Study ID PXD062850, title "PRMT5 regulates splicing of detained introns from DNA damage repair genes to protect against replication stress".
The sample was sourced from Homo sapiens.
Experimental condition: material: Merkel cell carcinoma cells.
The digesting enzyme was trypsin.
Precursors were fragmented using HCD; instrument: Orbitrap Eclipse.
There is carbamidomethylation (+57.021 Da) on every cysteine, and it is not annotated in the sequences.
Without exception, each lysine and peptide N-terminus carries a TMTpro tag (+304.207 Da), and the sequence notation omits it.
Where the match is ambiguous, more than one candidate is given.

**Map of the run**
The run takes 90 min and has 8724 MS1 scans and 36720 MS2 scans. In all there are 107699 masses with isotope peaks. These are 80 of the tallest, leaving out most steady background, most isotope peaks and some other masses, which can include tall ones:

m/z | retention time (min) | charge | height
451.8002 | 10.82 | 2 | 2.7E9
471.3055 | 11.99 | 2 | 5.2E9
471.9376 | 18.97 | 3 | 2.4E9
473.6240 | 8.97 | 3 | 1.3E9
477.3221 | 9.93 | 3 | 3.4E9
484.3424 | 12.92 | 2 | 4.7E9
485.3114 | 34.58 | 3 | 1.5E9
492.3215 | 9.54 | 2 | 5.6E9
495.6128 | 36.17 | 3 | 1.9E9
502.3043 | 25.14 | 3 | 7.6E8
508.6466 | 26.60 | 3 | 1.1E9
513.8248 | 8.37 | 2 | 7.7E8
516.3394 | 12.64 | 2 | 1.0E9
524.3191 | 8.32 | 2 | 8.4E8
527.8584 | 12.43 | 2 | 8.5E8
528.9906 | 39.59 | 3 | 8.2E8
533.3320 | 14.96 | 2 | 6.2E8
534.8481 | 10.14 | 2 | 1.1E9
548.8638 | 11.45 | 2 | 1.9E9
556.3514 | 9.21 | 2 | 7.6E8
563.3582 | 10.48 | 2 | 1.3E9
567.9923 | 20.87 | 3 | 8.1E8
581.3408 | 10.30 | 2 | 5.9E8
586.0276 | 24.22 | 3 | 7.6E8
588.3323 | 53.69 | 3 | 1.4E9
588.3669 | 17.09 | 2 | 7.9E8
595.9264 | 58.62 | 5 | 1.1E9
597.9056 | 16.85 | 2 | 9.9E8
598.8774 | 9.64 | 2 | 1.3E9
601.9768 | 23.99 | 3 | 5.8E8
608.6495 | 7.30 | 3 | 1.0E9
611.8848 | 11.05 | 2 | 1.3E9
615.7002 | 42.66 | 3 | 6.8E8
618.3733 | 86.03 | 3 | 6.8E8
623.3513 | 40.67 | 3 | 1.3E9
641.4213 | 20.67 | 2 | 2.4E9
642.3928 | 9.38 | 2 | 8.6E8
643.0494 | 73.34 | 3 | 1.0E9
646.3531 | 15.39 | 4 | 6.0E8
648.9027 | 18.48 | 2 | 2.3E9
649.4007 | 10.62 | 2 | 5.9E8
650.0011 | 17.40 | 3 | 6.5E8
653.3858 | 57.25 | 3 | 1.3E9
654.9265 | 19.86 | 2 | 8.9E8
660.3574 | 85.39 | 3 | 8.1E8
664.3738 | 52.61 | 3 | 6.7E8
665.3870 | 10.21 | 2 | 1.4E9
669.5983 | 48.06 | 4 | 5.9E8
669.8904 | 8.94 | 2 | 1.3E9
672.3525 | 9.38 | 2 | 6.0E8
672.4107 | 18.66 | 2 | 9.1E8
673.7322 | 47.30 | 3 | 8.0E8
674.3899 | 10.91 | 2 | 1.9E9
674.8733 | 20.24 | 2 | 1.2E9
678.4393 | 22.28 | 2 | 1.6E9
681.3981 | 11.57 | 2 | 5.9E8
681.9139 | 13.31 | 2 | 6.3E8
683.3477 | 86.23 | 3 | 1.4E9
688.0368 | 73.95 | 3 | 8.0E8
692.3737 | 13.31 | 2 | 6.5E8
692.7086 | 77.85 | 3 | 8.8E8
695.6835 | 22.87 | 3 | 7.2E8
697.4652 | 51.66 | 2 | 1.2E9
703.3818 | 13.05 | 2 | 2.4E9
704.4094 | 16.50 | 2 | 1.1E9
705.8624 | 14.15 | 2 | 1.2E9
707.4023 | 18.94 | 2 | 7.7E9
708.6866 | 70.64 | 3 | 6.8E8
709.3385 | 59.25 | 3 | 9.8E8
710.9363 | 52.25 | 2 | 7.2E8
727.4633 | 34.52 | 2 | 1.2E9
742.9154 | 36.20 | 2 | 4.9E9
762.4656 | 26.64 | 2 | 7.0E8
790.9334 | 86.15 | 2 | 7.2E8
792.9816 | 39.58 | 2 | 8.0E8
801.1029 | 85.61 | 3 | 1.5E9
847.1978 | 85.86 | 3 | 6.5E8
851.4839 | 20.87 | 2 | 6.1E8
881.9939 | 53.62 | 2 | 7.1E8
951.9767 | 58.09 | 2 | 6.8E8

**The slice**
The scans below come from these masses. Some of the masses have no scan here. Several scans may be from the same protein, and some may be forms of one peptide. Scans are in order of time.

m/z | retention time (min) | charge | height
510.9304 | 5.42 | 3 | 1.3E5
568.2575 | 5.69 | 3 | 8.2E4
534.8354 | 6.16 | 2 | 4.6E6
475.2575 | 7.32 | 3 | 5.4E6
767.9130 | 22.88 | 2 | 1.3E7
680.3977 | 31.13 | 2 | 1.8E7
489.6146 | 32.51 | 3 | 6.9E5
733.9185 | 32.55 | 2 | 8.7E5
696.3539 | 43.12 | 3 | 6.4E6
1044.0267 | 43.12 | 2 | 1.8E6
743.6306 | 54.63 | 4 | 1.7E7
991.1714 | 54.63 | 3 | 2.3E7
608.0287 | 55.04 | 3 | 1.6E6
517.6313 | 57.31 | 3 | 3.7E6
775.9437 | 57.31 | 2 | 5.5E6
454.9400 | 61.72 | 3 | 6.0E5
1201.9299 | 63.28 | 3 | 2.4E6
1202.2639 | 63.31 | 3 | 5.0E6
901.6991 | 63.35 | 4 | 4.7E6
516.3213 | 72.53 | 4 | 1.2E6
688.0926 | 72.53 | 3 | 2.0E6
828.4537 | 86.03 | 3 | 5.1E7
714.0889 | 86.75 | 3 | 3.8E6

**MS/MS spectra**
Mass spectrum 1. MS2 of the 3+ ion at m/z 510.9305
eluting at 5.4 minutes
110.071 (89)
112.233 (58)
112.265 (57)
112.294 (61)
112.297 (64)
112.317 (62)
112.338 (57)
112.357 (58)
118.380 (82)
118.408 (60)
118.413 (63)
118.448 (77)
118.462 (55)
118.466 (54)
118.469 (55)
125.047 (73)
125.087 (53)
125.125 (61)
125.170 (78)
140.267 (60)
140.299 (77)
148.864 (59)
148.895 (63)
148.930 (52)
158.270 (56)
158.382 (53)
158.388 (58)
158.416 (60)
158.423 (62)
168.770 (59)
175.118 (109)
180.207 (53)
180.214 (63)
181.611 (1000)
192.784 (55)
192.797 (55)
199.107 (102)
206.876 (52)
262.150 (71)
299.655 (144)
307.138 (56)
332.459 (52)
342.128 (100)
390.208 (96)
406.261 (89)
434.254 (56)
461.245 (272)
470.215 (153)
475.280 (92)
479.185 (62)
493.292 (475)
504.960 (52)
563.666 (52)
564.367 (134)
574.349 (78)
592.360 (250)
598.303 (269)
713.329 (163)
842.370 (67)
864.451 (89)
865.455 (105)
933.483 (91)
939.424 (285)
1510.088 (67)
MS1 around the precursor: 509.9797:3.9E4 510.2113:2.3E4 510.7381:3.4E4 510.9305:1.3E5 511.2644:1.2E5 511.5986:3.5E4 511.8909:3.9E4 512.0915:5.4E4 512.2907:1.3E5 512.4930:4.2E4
Peptide: TSVPEN(+0.98)HAQSR
Est. probability: 99%
Protein: Serine/arginine repetitive matrix protein 2 (SRRM2, Q9UQ35)
Annotation:
m/z 175.118: y1
m/z 262.150: y2
m/z 390.208: y3
m/z 461.245: y4
m/z 598.303: y5
m/z 299.655: y5++
m/z 713.329: y6
m/z 842.370: y7
m/z 939.424: y8
m/z 470.215: y8++
m/z 406.261: b1
m/z 493.292: b2
m/z 592.360: b3
m/z 933.483: b6
m/z 475.280: b2-H2O
m/z 574.349: b3-H2O
m/z 564.367: a3
m/z 342.128: internal PEN(+0.98)
m/z 479.185: internal PEN(+0.98)H
m/z 110.071: imm. H

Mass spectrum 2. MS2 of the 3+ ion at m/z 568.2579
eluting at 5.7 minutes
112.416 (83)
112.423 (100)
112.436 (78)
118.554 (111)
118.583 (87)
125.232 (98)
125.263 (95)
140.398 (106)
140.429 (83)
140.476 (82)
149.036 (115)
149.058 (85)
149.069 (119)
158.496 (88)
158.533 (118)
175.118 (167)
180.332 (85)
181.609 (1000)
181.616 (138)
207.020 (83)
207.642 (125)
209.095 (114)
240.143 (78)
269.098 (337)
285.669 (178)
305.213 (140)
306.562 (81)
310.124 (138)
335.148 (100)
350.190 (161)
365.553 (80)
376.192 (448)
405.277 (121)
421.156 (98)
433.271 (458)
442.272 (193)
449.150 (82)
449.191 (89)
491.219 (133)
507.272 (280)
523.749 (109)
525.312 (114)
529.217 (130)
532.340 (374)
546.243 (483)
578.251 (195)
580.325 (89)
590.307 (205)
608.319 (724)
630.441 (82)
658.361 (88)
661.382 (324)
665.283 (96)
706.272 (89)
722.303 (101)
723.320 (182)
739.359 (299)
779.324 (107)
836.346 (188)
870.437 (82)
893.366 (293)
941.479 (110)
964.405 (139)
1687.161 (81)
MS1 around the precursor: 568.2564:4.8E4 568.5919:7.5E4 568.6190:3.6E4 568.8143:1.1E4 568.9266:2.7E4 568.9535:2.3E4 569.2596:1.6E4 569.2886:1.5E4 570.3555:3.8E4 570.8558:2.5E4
Peptide: SDTMAGGGGSSDGSGR
Est. probability: 99%
Protein: Telomeric repeat-binding factor 2 (TERF2, Q15554)
Annotation:
m/z 175.118: y1
m/z 376.192: y4
m/z 491.219: y5
m/z 578.251: y6
m/z 665.283: y7
m/z 722.303: y8
m/z 779.324: y9
m/z 836.346: y10
m/z 893.366: y11
m/z 964.405: y12
m/z 507.272: b2
m/z 608.319: b3
m/z 739.359: b4
m/z 590.307: b3-H2O
m/z 580.325: a3
m/z 305.213: whole tag

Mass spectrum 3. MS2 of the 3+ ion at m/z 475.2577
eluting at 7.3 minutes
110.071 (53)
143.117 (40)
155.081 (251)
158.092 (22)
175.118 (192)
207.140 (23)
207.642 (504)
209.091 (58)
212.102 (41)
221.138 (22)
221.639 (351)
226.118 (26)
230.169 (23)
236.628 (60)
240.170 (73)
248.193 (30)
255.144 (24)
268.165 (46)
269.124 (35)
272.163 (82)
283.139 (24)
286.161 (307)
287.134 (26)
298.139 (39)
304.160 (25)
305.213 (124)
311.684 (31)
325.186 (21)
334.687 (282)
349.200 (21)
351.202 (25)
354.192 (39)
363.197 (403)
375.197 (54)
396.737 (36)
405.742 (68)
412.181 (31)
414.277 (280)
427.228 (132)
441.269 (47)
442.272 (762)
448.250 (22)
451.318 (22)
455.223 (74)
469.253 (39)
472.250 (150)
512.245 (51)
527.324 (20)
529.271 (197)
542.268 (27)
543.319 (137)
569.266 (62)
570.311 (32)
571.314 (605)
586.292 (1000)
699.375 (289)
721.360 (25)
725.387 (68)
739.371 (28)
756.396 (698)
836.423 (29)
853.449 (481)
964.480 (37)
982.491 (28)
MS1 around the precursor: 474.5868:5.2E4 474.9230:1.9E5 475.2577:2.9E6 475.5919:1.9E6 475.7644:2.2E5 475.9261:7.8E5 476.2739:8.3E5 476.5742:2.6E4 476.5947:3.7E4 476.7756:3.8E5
Peptide: HEPGLGGPAER
Est. probability: 99%
Protein: Telomeric repeat-binding factor 2 (TERF2, Q15554)
Annotation:
m/z 175.118: y1
m/z 304.160: y2
m/z 375.197: y3
m/z 472.250: y4
m/z 236.628: y4++
m/z 529.271: y5
m/z 586.292: y6
m/z 699.375: y7
m/z 756.396: y8
m/z 853.449: y9
m/z 427.228: y9++
m/z 982.491: y10
m/z 442.272: b1
m/z 221.639: b1++
m/z 571.314: b2
m/z 286.161: b2++
m/z 334.687: b3++
m/z 725.387: b4
m/z 363.197: b4++
m/z 448.250: b6++
m/z 158.092: y1-NH3
m/z 287.134: y2-NH3
m/z 455.223: y4-NH3
m/z 512.245: y5-NH3
m/z 569.266: y6-NH3
m/z 739.371: y8-NH3
m/z 836.423: y9-NH3
m/z 964.480: y10-H2O
m/z 354.192: b4-H2O++
m/z 414.277: a1
m/z 543.319: a2
m/z 469.253: parent-H2O+++
m/z 155.081: internal PG
m/z 212.102: internal GGP
m/z 226.118: internal GPA
m/z 268.165: internal PGL
m/z 283.139: internal GGPA
m/z 298.139: internal PAE
m/z 325.186: internal PGLG
m/z 110.071: imm. H
m/z 305.213: whole tag

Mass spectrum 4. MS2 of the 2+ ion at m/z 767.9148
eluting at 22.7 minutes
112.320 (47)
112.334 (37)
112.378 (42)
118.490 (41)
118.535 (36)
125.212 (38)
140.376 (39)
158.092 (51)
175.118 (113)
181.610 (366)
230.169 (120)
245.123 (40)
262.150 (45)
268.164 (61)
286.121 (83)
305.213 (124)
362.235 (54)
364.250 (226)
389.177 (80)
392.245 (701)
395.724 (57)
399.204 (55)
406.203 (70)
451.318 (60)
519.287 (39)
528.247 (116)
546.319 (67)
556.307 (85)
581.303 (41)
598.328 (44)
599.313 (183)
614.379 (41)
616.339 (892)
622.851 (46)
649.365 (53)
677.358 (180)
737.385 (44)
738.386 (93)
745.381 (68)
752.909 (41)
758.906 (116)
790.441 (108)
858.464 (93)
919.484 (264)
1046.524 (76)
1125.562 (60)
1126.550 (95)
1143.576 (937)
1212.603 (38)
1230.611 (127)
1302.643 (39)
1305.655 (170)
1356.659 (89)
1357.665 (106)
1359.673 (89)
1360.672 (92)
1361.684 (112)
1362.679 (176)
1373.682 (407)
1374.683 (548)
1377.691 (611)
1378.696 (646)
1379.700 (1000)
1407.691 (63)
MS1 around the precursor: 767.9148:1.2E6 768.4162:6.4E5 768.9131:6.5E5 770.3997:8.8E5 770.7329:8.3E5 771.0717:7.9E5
Peptide: SPGMLEPLGSSR
Est. probability: 99%
Protein: Serine/arginine repetitive matrix protein 2 (SRRM2, Q9UQ35)
Annotation:
m/z 175.118: y1
m/z 262.150: y2
m/z 406.203: y4
m/z 519.287: y5
m/z 616.339: y6
m/z 745.381: y7
m/z 858.464: y8
m/z 1046.524: y10
m/z 1143.576: y11
m/z 392.245: b1
m/z 546.319: b3
m/z 677.358: b4
m/z 790.441: b5
m/z 919.484: b6
m/z 158.092: y1-NH3
m/z 245.123: y2-NH3
m/z 389.177: y4-NH3
m/z 598.328: y6-H2O
m/z 599.313: y6-NH3
m/z 1125.562: y11-H2O
m/z 1126.550: y11-NH3
m/z 364.250: a1
m/z 649.365: a4
m/z 758.906: parent-H2O++
m/z 268.164: internal PLG
m/z 286.121: internal PGM
m/z 399.204: internal PGML
m/z 528.247: internal PGMLE
m/z 305.213: whole tag

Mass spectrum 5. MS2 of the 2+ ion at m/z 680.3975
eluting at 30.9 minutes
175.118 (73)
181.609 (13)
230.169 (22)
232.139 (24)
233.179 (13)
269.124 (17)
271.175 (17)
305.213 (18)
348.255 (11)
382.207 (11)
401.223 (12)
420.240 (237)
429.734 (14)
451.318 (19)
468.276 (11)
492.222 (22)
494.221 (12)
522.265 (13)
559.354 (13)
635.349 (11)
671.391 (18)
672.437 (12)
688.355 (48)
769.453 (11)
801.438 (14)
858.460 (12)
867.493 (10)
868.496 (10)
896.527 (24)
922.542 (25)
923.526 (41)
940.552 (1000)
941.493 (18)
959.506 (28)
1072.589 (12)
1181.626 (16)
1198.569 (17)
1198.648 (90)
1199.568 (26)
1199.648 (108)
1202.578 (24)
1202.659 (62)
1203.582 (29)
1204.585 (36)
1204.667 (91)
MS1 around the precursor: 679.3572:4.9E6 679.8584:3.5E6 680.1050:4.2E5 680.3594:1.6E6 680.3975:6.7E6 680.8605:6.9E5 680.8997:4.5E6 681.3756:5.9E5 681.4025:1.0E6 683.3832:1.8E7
Peptide: DPGNLGTILR
Est. probability: 99%
Protein: rRNA methyltransferase 3, mitochondrial (MRM3, Q9HC36)
Annotation:
m/z 175.118: y1
m/z 559.354: y5
m/z 672.437: y6
m/z 940.552: y9
m/z 420.240: b1
m/z 688.355: b4
m/z 801.438: b5
m/z 858.460: b6
m/z 959.506: b7
m/z 1072.589: b8
m/z 271.175: y2-NH3
m/z 769.453: y7-NH3
m/z 922.542: y9-H2O
m/z 923.526: y9-NH3
m/z 941.493: b7-H2O
m/z 671.391: parent-H2O++
m/z 269.124: internal PGN
m/z 382.207: internal PGNL
m/z 305.213: whole tag

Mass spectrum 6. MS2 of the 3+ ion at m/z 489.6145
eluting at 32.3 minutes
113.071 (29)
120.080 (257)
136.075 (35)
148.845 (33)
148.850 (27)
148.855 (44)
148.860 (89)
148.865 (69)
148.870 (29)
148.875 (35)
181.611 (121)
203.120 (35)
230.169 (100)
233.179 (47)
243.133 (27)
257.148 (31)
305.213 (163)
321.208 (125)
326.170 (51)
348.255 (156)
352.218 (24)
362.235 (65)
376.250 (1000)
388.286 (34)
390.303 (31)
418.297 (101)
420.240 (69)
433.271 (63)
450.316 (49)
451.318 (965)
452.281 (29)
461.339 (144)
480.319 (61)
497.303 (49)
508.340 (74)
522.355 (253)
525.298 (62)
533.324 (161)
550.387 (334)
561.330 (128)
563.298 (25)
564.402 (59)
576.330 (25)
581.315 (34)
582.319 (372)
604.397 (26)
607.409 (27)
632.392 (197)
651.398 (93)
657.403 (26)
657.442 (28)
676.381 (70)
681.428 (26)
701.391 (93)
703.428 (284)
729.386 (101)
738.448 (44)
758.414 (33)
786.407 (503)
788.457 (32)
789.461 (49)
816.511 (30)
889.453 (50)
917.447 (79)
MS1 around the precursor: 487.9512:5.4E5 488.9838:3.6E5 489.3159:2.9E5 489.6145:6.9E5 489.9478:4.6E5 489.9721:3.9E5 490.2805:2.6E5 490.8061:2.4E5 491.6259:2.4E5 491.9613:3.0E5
Peptide: GYGFGMVK
Est. probability: 99%
Protein: Non-selective voltage-gated ion channel VDAC3 (VDAC3, Q9Y277)
Annotation:
m/z 451.318: y1
m/z 550.387: y2
m/z 681.428: y3
m/z 738.448: y4
m/z 362.235: b1
m/z 525.298: b2
m/z 582.319: b3
m/z 729.386: b4
m/z 786.407: b5
m/z 917.447: b6
m/z 497.303: a2
m/z 701.391: a4
m/z 758.414: a5
m/z 889.453: a6
m/z 120.080: imm. F
m/z 136.075: imm. Y
m/z 305.213: whole tag

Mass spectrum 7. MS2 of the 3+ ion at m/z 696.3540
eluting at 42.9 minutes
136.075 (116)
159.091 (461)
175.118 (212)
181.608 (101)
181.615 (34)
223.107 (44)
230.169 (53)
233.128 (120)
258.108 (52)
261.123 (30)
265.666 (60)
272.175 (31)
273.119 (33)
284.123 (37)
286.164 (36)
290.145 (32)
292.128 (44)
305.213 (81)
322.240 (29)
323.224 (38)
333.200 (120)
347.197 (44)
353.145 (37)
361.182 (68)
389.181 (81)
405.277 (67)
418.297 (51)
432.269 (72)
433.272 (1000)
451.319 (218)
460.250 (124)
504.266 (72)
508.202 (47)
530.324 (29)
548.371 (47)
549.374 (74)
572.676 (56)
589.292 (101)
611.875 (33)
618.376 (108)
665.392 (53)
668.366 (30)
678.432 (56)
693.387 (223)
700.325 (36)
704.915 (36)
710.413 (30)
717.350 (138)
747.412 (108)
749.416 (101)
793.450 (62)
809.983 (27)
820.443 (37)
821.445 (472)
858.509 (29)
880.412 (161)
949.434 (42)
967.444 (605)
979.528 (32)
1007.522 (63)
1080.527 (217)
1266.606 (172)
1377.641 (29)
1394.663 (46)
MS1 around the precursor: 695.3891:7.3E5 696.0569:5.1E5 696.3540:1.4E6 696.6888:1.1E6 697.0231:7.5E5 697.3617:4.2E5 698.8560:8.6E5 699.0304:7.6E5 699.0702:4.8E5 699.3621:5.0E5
Peptide: QPYQWLSYQEVADR
Est. probability: 99%
Protein: Long-chain-fatty-acid--CoA ligase 6 (ACSL6, Q9UKU0)
Annotation:
m/z 175.118: y1
m/z 290.145: y2
m/z 361.182: y3
m/z 460.250: y4
m/z 589.292: y5
m/z 717.350: y6
m/z 880.412: y7
m/z 967.444: y8
m/z 1080.527: y9
m/z 1266.606: y10
m/z 1394.663: y11
m/z 433.272: b1
m/z 530.324: b2
m/z 693.387: b3
m/z 821.445: b4
m/z 1007.522: b5
m/z 273.119: y2-NH3
m/z 700.325: y6-NH3
m/z 949.434: y8-H2O
m/z 1377.641: y11-NH3
m/z 405.277: a1
m/z 665.392: a3
m/z 793.450: a4
m/z 979.528: a5
m/z 233.128: internal PY-CO
m/z 258.108: internal QE
m/z 261.123: internal PY
m/z 292.128: internal YQ
m/z 389.181: internal PYQ
m/z 508.202: internal SYQE
m/z 136.075: imm. Y
m/z 159.091: imm. W
m/z 305.213: whole tag

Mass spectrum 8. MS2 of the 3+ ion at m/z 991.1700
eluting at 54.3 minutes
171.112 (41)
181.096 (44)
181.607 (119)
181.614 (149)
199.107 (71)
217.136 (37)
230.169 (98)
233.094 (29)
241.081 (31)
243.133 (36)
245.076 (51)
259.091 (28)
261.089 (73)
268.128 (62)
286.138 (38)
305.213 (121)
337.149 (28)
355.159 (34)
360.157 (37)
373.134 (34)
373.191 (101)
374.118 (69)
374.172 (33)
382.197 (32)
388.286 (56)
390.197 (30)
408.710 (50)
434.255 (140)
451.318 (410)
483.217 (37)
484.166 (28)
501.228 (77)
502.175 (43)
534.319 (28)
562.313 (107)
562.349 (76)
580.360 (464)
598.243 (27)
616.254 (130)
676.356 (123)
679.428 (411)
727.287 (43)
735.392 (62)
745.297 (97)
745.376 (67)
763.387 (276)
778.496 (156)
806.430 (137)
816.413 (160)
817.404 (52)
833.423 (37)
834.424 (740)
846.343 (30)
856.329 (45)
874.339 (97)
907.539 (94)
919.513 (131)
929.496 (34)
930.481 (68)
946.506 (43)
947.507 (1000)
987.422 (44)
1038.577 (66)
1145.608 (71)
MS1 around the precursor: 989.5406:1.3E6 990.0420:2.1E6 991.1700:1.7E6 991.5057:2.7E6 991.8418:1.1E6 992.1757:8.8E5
Peptide: EQNSALPTSSQDEELMEVVEK
Est. probability: 99%
Protein: Serine/arginine repetitive matrix protein 2 (SRRM2, Q9UQ35)
Annotation:
m/z 451.318: y1
m/z 580.360: y2
m/z 679.428: y3
m/z 778.496: y4
m/z 907.539: y5
m/z 1038.577: y6
m/z 434.255: b1
m/z 562.313: b2
m/z 676.356: b3
m/z 763.387: b4
m/z 834.424: b5
m/z 947.507: b6
m/z 1145.608: b8
m/z 562.349: y2-H2O
m/z 745.376: b4-H2O
m/z 816.413: b5-H2O
m/z 817.404: b5-NH3
m/z 929.496: b6-H2O
m/z 930.481: b6-NH3
m/z 534.319: a2
m/z 735.392: a4
m/z 806.430: a5
m/z 919.513: a6
m/z 171.112: internal PT-CO
m/z 181.096: internal PT-H2O
m/z 199.107: internal PT
m/z 233.094: internal ME-CO
m/z 241.081: internal EE-H2O
m/z 243.133: internal EL
m/z 245.076: internal DE
m/z 259.091: internal EE
m/z 261.089: internal ME
m/z 268.128: internal PTS-H2O
m/z 286.138: internal PTS
m/z 360.157: internal MEV
m/z 373.134: internal QDE
m/z 374.118: internal DEE
m/z 374.172: internal ELM
m/z 501.228: internal PTSSQ
m/z 502.175: internal QDEE
m/z 616.254: internal PTSSQD
m/z 305.213: whole tag

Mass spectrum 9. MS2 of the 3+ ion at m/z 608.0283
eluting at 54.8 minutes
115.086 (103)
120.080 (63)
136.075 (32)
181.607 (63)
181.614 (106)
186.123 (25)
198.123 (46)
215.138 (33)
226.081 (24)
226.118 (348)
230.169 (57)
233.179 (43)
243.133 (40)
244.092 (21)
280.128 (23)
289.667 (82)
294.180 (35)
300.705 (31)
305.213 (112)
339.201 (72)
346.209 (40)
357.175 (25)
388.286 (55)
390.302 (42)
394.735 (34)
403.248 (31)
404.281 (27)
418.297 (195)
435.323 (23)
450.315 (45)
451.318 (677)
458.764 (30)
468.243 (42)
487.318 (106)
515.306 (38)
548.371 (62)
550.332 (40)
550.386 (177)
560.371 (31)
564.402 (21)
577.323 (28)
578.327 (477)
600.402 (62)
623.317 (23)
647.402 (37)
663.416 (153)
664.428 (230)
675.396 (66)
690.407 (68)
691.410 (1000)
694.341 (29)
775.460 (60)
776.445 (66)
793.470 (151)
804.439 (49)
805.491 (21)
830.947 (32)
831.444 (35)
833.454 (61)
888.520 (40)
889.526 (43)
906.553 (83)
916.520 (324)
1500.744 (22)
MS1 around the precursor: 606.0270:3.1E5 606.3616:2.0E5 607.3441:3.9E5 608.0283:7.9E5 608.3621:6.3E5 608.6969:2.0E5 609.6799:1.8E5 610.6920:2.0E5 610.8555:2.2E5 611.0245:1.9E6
Peptide: LCLPQIENVK
Est. probability: 99%
Protein: Tumor necrosis factor receptor superfamily member 1A (TNFRSF1A, P19438)
Annotation:
m/z 451.318: y1
m/z 550.386: y2
m/z 664.428: y3
m/z 793.470: y4
m/z 906.553: y5
m/z 418.297: b1
m/z 578.327: b2
m/z 691.410: b3
m/z 916.520: b5
m/z 647.402: y3-NH3
m/z 775.460: y4-H2O
m/z 776.445: y4-NH3
m/z 889.526: y5-NH3
m/z 390.302: a1
m/z 550.332: a2
m/z 663.416: a3
m/z 888.520: a5
m/z 198.123: internal PQ-CO
m/z 215.138: internal IE-CO
m/z 226.081: internal EN-H2O
m/z 226.118: internal PQ
m/z 243.133: internal IE
m/z 244.092: internal EN
m/z 339.201: internal LPQ
m/z 357.175: internal IEN
m/z 468.243: internal PQIE
m/z 305.213: whole tag

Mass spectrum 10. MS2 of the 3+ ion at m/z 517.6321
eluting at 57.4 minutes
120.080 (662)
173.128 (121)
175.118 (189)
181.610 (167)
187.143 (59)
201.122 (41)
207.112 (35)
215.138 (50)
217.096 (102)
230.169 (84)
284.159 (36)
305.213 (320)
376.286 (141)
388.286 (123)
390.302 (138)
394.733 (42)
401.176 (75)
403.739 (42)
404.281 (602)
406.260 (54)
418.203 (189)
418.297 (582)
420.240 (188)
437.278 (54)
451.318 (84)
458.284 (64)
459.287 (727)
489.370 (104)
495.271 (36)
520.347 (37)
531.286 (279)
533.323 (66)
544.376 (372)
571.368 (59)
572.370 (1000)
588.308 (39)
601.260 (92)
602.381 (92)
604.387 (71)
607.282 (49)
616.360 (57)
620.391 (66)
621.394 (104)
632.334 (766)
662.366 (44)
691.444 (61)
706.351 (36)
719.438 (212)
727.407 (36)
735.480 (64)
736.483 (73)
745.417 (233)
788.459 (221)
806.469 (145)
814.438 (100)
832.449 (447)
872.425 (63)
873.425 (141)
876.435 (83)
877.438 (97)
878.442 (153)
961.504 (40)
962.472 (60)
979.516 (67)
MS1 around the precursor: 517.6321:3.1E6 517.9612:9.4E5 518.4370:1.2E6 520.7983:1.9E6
Peptide: PGLFSLTLNER
Est. probability: 99%
Protein: Acid ceramidase (ASAH1, Q13510)
Annotation:
m/z 175.118: y1
m/z 418.203: y3
m/z 531.286: y4
m/z 632.334: y5
m/z 745.417: y6
m/z 832.449: y7
m/z 979.516: y8
m/z 459.287: b2
m/z 572.370: b3
m/z 719.438: b4
m/z 806.469: b5
m/z 401.176: y3-NH3
m/z 727.407: y6-H2O
m/z 814.438: y7-H2O
m/z 961.504: y8-H2O
m/z 788.459: b5-H2O
m/z 544.376: a3
m/z 691.444: a4
m/z 173.128: internal SL-CO
m/z 187.143: internal LT-CO
m/z 201.122: internal SL
m/z 215.138: internal LT
m/z 120.080: imm. F
m/z 305.213: whole tag

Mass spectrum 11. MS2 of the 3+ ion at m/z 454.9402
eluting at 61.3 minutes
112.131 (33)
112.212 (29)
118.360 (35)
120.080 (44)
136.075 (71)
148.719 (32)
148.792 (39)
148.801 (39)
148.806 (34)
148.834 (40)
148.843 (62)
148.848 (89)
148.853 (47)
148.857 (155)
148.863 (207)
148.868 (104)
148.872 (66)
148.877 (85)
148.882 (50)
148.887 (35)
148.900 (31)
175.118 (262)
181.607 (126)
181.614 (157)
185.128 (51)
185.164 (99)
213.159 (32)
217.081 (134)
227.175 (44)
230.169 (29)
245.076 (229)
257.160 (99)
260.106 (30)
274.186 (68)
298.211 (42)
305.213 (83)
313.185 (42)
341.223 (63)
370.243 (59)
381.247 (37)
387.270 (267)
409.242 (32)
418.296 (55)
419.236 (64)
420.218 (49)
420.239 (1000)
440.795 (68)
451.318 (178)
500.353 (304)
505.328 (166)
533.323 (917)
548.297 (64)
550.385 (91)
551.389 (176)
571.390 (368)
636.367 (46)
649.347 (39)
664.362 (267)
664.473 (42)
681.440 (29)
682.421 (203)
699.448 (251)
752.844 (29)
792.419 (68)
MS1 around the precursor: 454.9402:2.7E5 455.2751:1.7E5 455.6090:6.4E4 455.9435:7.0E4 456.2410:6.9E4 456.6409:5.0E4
Peptide: DIMQALLVR
Est. probability: 99%
Protein: Telomeric repeat-binding factor 2 (TERF2, Q15554)
Annotation:
m/z 175.118: y1
m/z 274.186: y2
m/z 387.270: y3
m/z 500.353: y4
m/z 571.390: y5
m/z 699.448: y6
m/z 420.239: b1
m/z 533.323: b2
m/z 664.362: b3
m/z 792.419: b4
m/z 257.160: y2-NH3
m/z 370.243: y3-NH3
m/z 682.421: y6-NH3
m/z 505.328: a2
m/z 636.367: a3
m/z 185.128: internal AL
m/z 185.164: internal LV-CO
m/z 213.159: internal LV
m/z 227.175: internal LL
m/z 260.106: internal MQ
m/z 298.211: internal ALL
m/z 313.185: internal QAL
m/z 305.213: whole tag

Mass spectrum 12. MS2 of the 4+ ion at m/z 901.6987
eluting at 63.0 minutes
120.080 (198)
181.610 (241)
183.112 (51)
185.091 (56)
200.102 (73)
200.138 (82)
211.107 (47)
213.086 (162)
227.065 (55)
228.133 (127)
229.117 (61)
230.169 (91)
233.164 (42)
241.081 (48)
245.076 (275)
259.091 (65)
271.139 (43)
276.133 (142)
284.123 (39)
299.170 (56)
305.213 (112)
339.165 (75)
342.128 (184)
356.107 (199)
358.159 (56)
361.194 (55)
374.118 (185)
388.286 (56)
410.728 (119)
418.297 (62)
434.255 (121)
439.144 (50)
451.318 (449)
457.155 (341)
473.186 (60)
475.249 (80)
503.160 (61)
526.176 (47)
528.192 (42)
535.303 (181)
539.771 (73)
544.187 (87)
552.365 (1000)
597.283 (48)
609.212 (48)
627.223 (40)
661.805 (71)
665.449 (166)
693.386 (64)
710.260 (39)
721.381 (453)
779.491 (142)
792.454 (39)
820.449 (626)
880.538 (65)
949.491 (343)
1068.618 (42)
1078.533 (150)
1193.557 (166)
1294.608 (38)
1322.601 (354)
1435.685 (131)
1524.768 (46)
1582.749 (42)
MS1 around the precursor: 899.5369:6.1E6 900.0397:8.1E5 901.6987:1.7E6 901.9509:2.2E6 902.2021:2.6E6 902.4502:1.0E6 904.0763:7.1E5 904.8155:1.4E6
Peptide: ETWVEEDELFQVQAAPDEDSTTNITK
Est. probability: 99%
Protein: Telomeric repeat-binding factor 2 (TERF2, Q15554)
Annotation:
m/z 451.318: y1
m/z 552.365: y2
m/z 665.449: y3
m/z 779.491: y4
m/z 880.538: y5
m/z 1068.618: y7
m/z 1524.768: y11
m/z 434.255: b1
m/z 535.303: b2
m/z 721.381: b3
m/z 820.449: b4
m/z 949.491: b5
m/z 1078.533: b6
m/z 1193.557: b7
m/z 1322.601: b8
m/z 1435.685: b9
m/z 1582.749: b10
m/z 693.386: a3
m/z 792.454: a4
m/z 1294.608: a8
m/z 185.091: internal PD-CO
m/z 200.102: internal QA
m/z 200.138: internal QV-CO
m/z 211.107: internal VE-H2O
m/z 213.086: internal PD
m/z 227.065: internal ED-H2O
m/z 228.133: internal QV
m/z 229.117: internal VE
m/z 241.081: internal EE-H2O
m/z 245.076: internal ED
m/z 259.091: internal EE
m/z 271.139: internal QAA
m/z 276.133: internal FQ
m/z 284.123: internal APD
m/z 299.170: internal VQA
m/z 342.128: internal PDE
m/z 356.107: internal EED-H2O
m/z 358.159: internal VEE
m/z 374.118: internal EED
m/z 457.155: internal PDED
m/z 473.186: internal VEED
m/z 503.160: internal EEDE
m/z 544.187: internal PDEDS
m/z 120.080: imm. F
m/z 305.213: whole tag

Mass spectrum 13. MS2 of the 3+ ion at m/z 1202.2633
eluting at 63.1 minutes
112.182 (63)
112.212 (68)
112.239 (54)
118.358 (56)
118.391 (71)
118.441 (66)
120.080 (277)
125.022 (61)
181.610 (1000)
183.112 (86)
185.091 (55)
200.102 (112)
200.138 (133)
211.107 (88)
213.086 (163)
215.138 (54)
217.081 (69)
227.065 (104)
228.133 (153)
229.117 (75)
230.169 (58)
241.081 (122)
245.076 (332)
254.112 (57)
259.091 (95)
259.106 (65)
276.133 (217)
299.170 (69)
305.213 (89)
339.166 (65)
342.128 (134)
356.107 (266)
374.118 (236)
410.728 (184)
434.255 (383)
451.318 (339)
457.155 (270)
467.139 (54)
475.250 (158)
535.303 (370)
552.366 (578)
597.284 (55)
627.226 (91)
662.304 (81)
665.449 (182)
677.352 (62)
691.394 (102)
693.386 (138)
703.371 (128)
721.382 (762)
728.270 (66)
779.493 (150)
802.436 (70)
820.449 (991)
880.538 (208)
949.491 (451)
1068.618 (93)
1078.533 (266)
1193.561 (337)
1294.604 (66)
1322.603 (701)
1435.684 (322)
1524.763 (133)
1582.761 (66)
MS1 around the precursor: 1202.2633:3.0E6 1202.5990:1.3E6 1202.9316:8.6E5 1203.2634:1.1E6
Peptide: ETWVEEDELFQVQAAPDEDSTTNITK at M+1
Est. probability: 98%
Protein: Telomeric repeat-binding factor 2 (TERF2, Q15554)
Annotation:
m/z 451.318: y1
m/z 552.366: y2
m/z 665.449: y3
m/z 779.493: y4
m/z 880.538: y5
m/z 1068.618: y7
m/z 1524.763: y11
m/z 434.255: b1
m/z 535.303: b2
m/z 721.382: b3
m/z 820.449: b4
m/z 949.491: b5
m/z 1078.533: b6
m/z 1193.561: b7
m/z 1322.603: b8
m/z 1435.684: b9
m/z 1582.761: b10
m/z 703.371: b3-H2O
m/z 802.436: b4-H2O
m/z 693.386: a3
m/z 1294.604: a8
m/z 185.091: internal PD-CO
m/z 200.102: internal QA
m/z 200.138: internal QV-CO
m/z 211.107: internal VE-H2O
m/z 213.086: internal PD
m/z 215.138: internal IT
m/z 217.081: internal ED-CO
m/z 227.065: internal ED-H2O
m/z 228.133: internal QV
m/z 229.117: internal VE
m/z 241.081: internal EE-H2O
m/z 245.076: internal ED
m/z 259.091: internal EE
m/z 276.133: internal FQ
m/z 299.170: internal VQA
m/z 342.128: internal PDE
m/z 356.107: internal EED-H2O
m/z 374.118: internal EED
m/z 457.155: internal PDED
m/z 120.080: imm. F
m/z 305.213: whole tag

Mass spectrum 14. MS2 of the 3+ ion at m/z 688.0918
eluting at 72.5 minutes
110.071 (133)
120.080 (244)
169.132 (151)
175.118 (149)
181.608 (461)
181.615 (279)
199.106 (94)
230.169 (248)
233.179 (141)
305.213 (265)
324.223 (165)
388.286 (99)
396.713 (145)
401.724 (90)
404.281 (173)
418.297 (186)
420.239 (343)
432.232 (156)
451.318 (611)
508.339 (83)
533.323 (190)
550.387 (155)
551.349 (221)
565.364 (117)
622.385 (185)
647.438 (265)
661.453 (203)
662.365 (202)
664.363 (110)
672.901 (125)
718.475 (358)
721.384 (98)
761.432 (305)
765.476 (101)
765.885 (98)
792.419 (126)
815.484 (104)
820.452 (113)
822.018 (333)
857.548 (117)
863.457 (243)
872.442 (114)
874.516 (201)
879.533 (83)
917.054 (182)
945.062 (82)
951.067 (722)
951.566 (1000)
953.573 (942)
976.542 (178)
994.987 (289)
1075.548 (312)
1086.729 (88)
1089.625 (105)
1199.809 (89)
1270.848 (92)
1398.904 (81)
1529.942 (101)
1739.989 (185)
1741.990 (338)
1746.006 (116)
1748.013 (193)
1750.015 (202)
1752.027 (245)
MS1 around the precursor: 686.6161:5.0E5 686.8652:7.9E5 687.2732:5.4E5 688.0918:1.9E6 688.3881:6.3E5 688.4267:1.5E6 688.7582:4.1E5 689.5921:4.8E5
Relative to scan 11, the neutral mass is about 699.45 Da heavier. The peaks in common include that scan's b1, b2, b3 and b4. Moved by the same mass: scan 11's y3 to 1086.729 (y7 here), y4 to 1199.809 (y8 here), y5 to 1270.848 (y9 here), y6 to 1398.904 (y10 here).
Peptide: DIMQALLVRPLGK
Est. probability: 99%
Protein: Telomeric repeat-binding factor 2 (TERF2, Q15554)
Annotation:
m/z 451.318: y1
m/z 508.339: y2
m/z 718.475: y4
m/z 1086.729: y7
m/z 1199.809: y8
m/z 1270.848: y9
m/z 1398.904: y10
m/z 1529.942: y11
m/z 765.476: y11++
m/z 822.018: y12++
m/z 420.239: b1
m/z 533.323: b2
m/z 664.363: b3
m/z 792.419: b4
m/z 863.457: b5
m/z 976.542: b6
m/z 1089.625: b7
m/z 672.901: b9++
m/z 857.548: y5-NH3
m/z 305.213: whole tag

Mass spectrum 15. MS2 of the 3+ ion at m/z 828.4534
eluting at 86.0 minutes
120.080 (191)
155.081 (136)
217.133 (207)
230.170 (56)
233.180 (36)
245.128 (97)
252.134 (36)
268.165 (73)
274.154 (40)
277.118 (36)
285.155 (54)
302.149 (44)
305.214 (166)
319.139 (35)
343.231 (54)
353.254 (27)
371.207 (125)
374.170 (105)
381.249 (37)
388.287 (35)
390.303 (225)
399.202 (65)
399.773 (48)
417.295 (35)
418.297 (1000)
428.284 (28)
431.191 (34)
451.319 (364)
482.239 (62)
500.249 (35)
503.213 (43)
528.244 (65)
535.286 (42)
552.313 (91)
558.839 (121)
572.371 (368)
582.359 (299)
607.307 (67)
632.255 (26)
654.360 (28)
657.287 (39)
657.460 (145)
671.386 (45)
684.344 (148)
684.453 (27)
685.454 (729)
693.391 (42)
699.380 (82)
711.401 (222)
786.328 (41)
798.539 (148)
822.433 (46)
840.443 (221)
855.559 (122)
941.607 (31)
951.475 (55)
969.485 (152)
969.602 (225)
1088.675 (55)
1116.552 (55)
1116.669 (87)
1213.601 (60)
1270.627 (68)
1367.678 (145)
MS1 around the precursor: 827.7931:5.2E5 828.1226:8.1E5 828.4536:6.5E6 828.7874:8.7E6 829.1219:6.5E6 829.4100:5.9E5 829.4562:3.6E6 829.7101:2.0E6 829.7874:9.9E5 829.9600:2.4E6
Peptide: LPGLLGNFPGPFEEEMK
Est. probability: 99%
Protein: Acid ceramidase (ASAH1, Q13510)
Annotation:
m/z 451.319: y1
m/z 582.359: y2
m/z 711.401: y3
m/z 840.443: y4
m/z 969.485: y5
m/z 1116.552: y6
m/z 1213.601: y7
m/z 607.307: y7++
m/z 1270.627: y8
m/z 1367.678: y9
m/z 684.344: y9++
m/z 418.297: b1
m/z 572.371: b3
m/z 685.454: b4
m/z 798.539: b5
m/z 855.559: b6
m/z 969.602: b7
m/z 1116.669: b8
m/z 693.391: y3-H2O
m/z 822.433: y4-H2O
m/z 951.475: y5-H2O
m/z 390.303: a1
m/z 657.460: a4
m/z 941.607: a7
m/z 1088.675: a8
m/z 155.081: internal PG
m/z 217.133: internal FP-CO
m/z 245.128: internal FP
m/z 252.134: internal PGP
m/z 268.165: internal PGL
m/z 277.118: internal FE
m/z 285.155: internal LGN
m/z 302.149: internal FPG
m/z 319.139: internal GNF
m/z 374.170: internal PFE
m/z 381.249: internal PGLL
m/z 399.202: internal FPGP
m/z 431.191: internal GPFE
m/z 503.213: internal PFEE
m/z 528.244: internal PGPFE
m/z 552.313: internal PGLLGN
m/z 632.255: internal PFEEE
m/z 657.287: internal PGPFEE
m/z 120.080: imm. F
m/z 305.214: whole tag

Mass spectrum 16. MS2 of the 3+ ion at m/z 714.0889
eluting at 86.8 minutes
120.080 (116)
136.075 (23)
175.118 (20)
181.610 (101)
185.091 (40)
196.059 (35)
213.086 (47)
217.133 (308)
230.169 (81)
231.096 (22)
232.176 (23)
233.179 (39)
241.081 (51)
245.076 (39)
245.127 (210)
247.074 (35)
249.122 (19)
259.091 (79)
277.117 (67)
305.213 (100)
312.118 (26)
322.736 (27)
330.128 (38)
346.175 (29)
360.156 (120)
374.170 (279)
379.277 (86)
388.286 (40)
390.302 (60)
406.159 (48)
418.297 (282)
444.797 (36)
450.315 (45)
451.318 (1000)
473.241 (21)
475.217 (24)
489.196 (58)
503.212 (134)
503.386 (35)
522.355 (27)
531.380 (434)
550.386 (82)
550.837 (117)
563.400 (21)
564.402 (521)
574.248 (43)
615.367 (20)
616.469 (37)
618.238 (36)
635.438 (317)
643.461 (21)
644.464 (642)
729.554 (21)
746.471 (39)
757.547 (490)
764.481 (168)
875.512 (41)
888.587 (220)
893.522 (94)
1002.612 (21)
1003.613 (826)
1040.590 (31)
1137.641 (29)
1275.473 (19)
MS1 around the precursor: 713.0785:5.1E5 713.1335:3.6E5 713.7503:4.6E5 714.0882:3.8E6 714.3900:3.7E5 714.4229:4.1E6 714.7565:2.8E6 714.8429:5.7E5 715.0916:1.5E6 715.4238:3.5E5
Peptide: LIILMDPFEEALK
Est. probability: 99%
Protein: Long-chain-fatty-acid--CoA ligase 6 (ACSL6, Q9UKU0)
Annotation:
m/z 451.318: y1
m/z 564.402: y2
m/z 635.438: y3
m/z 764.481: y4
m/z 893.522: y5
m/z 1040.590: y6
m/z 1137.641: y7
m/z 418.297: b1
m/z 531.380: b2
m/z 644.464: b3
m/z 757.547: b4
m/z 888.587: b5
m/z 1003.613: b6
m/z 746.471: y4-H2O
m/z 875.512: y5-H2O
m/z 390.302: a1
m/z 503.386: a2
m/z 616.469: a3
m/z 729.554: a4
m/z 185.091: internal DP-CO
m/z 213.086: internal DP
m/z 217.133: internal PF-CO
m/z 231.096: internal EE-CO
m/z 241.081: internal EE-H2O
m/z 245.127: internal PF
m/z 247.074: internal MD
m/z 249.122: internal FE-CO
m/z 259.091: internal EE
m/z 277.117: internal FE
m/z 312.118: internal EEA-H2O
m/z 330.128: internal EEA
m/z 360.156: internal LMD
m/z 374.170: internal PFE
m/z 406.159: internal FEE
m/z 473.241: internal ILMD
m/z 489.196: internal DPFE
m/z 503.212: internal PFEE
m/z 574.248: internal PFEEA
m/z 120.080: imm. F
m/z 305.213: whole tag

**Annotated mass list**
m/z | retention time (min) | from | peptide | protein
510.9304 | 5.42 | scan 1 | TSVPEN(+0.98)HAQSR | SRRM2
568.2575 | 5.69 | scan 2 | SDTMAGGGGSSDGSGR | TERF2
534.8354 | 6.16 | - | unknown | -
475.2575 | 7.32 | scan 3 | HEPGLGGPAER | TERF2
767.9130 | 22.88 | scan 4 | SPGMLEPLGSSR | SRRM2
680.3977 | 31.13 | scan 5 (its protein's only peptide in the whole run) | DPGNLGTILR | MRM3 (rests on one peptide)
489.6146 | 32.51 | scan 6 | GYGFGMVK | VDAC3
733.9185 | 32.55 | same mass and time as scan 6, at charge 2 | GYGFGMVK | VDAC3
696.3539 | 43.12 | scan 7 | QPYQWLSYQEVADR | ACSL6
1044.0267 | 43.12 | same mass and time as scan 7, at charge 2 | QPYQWLSYQEVADR | ACSL6
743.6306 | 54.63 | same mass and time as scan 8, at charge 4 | EQNSALPTSSQDEELMEVVEK | SRRM2
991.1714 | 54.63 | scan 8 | EQNSALPTSSQDEELMEVVEK | SRRM2
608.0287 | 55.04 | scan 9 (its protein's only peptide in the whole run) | LCLPQIENVK | TNFRSF1A (rests on one peptide)
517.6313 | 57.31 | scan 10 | PGLFSLTLNER | ASAH1
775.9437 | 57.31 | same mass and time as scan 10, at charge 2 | PGLFSLTLNER | ASAH1
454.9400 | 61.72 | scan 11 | DIMQALLVR | TERF2
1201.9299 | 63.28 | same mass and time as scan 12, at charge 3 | ETWVEEDELFQVQAAPDEDSTTNITK | TERF2
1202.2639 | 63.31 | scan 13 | ETWVEEDELFQVQAAPDEDSTTNITK at M+1 | TERF2
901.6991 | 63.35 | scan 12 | ETWVEEDELFQVQAAPDEDSTTNITK | TERF2
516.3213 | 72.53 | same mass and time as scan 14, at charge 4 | DIMQALLVRPLGK | TERF2
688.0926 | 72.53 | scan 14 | DIMQALLVRPLGK | TERF2
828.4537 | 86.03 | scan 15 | LPGLLGNFPGPFEEEMK | ASAH1
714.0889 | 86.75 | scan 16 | LIILMDPFEEALK | ACSL6

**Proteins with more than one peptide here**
- Scans 1, 4 and 8: 3 peptides of Serine/arginine repetitive matrix protein 2 (SRRM2, Q9UQ35). These scans cover residues 1224-1244, 2132-2143 and 2170-2180 of its 2752 residues.
- Scans 2, 3, 11, 12, 13 and 14: 5 peptides of Telomeric repeat-binding factor 2 (TERF2, Q15554). These scans cover residues 40-55, 73-83, 123-135 and 463-488 of its 542 residues.
- Scans 7 and 16: 2 peptides of Long-chain-fatty-acid--CoA ligase 6 (ACSL6, Q9UKU0). These scans cover residues 116-129 and 223-235 of its 697 residues.
- Scans 10 and 15: 2 peptides of Acid ceramidase (ASAH1, Q13510). These scans cover residues 101-117 and 216-226 of its 395 residues.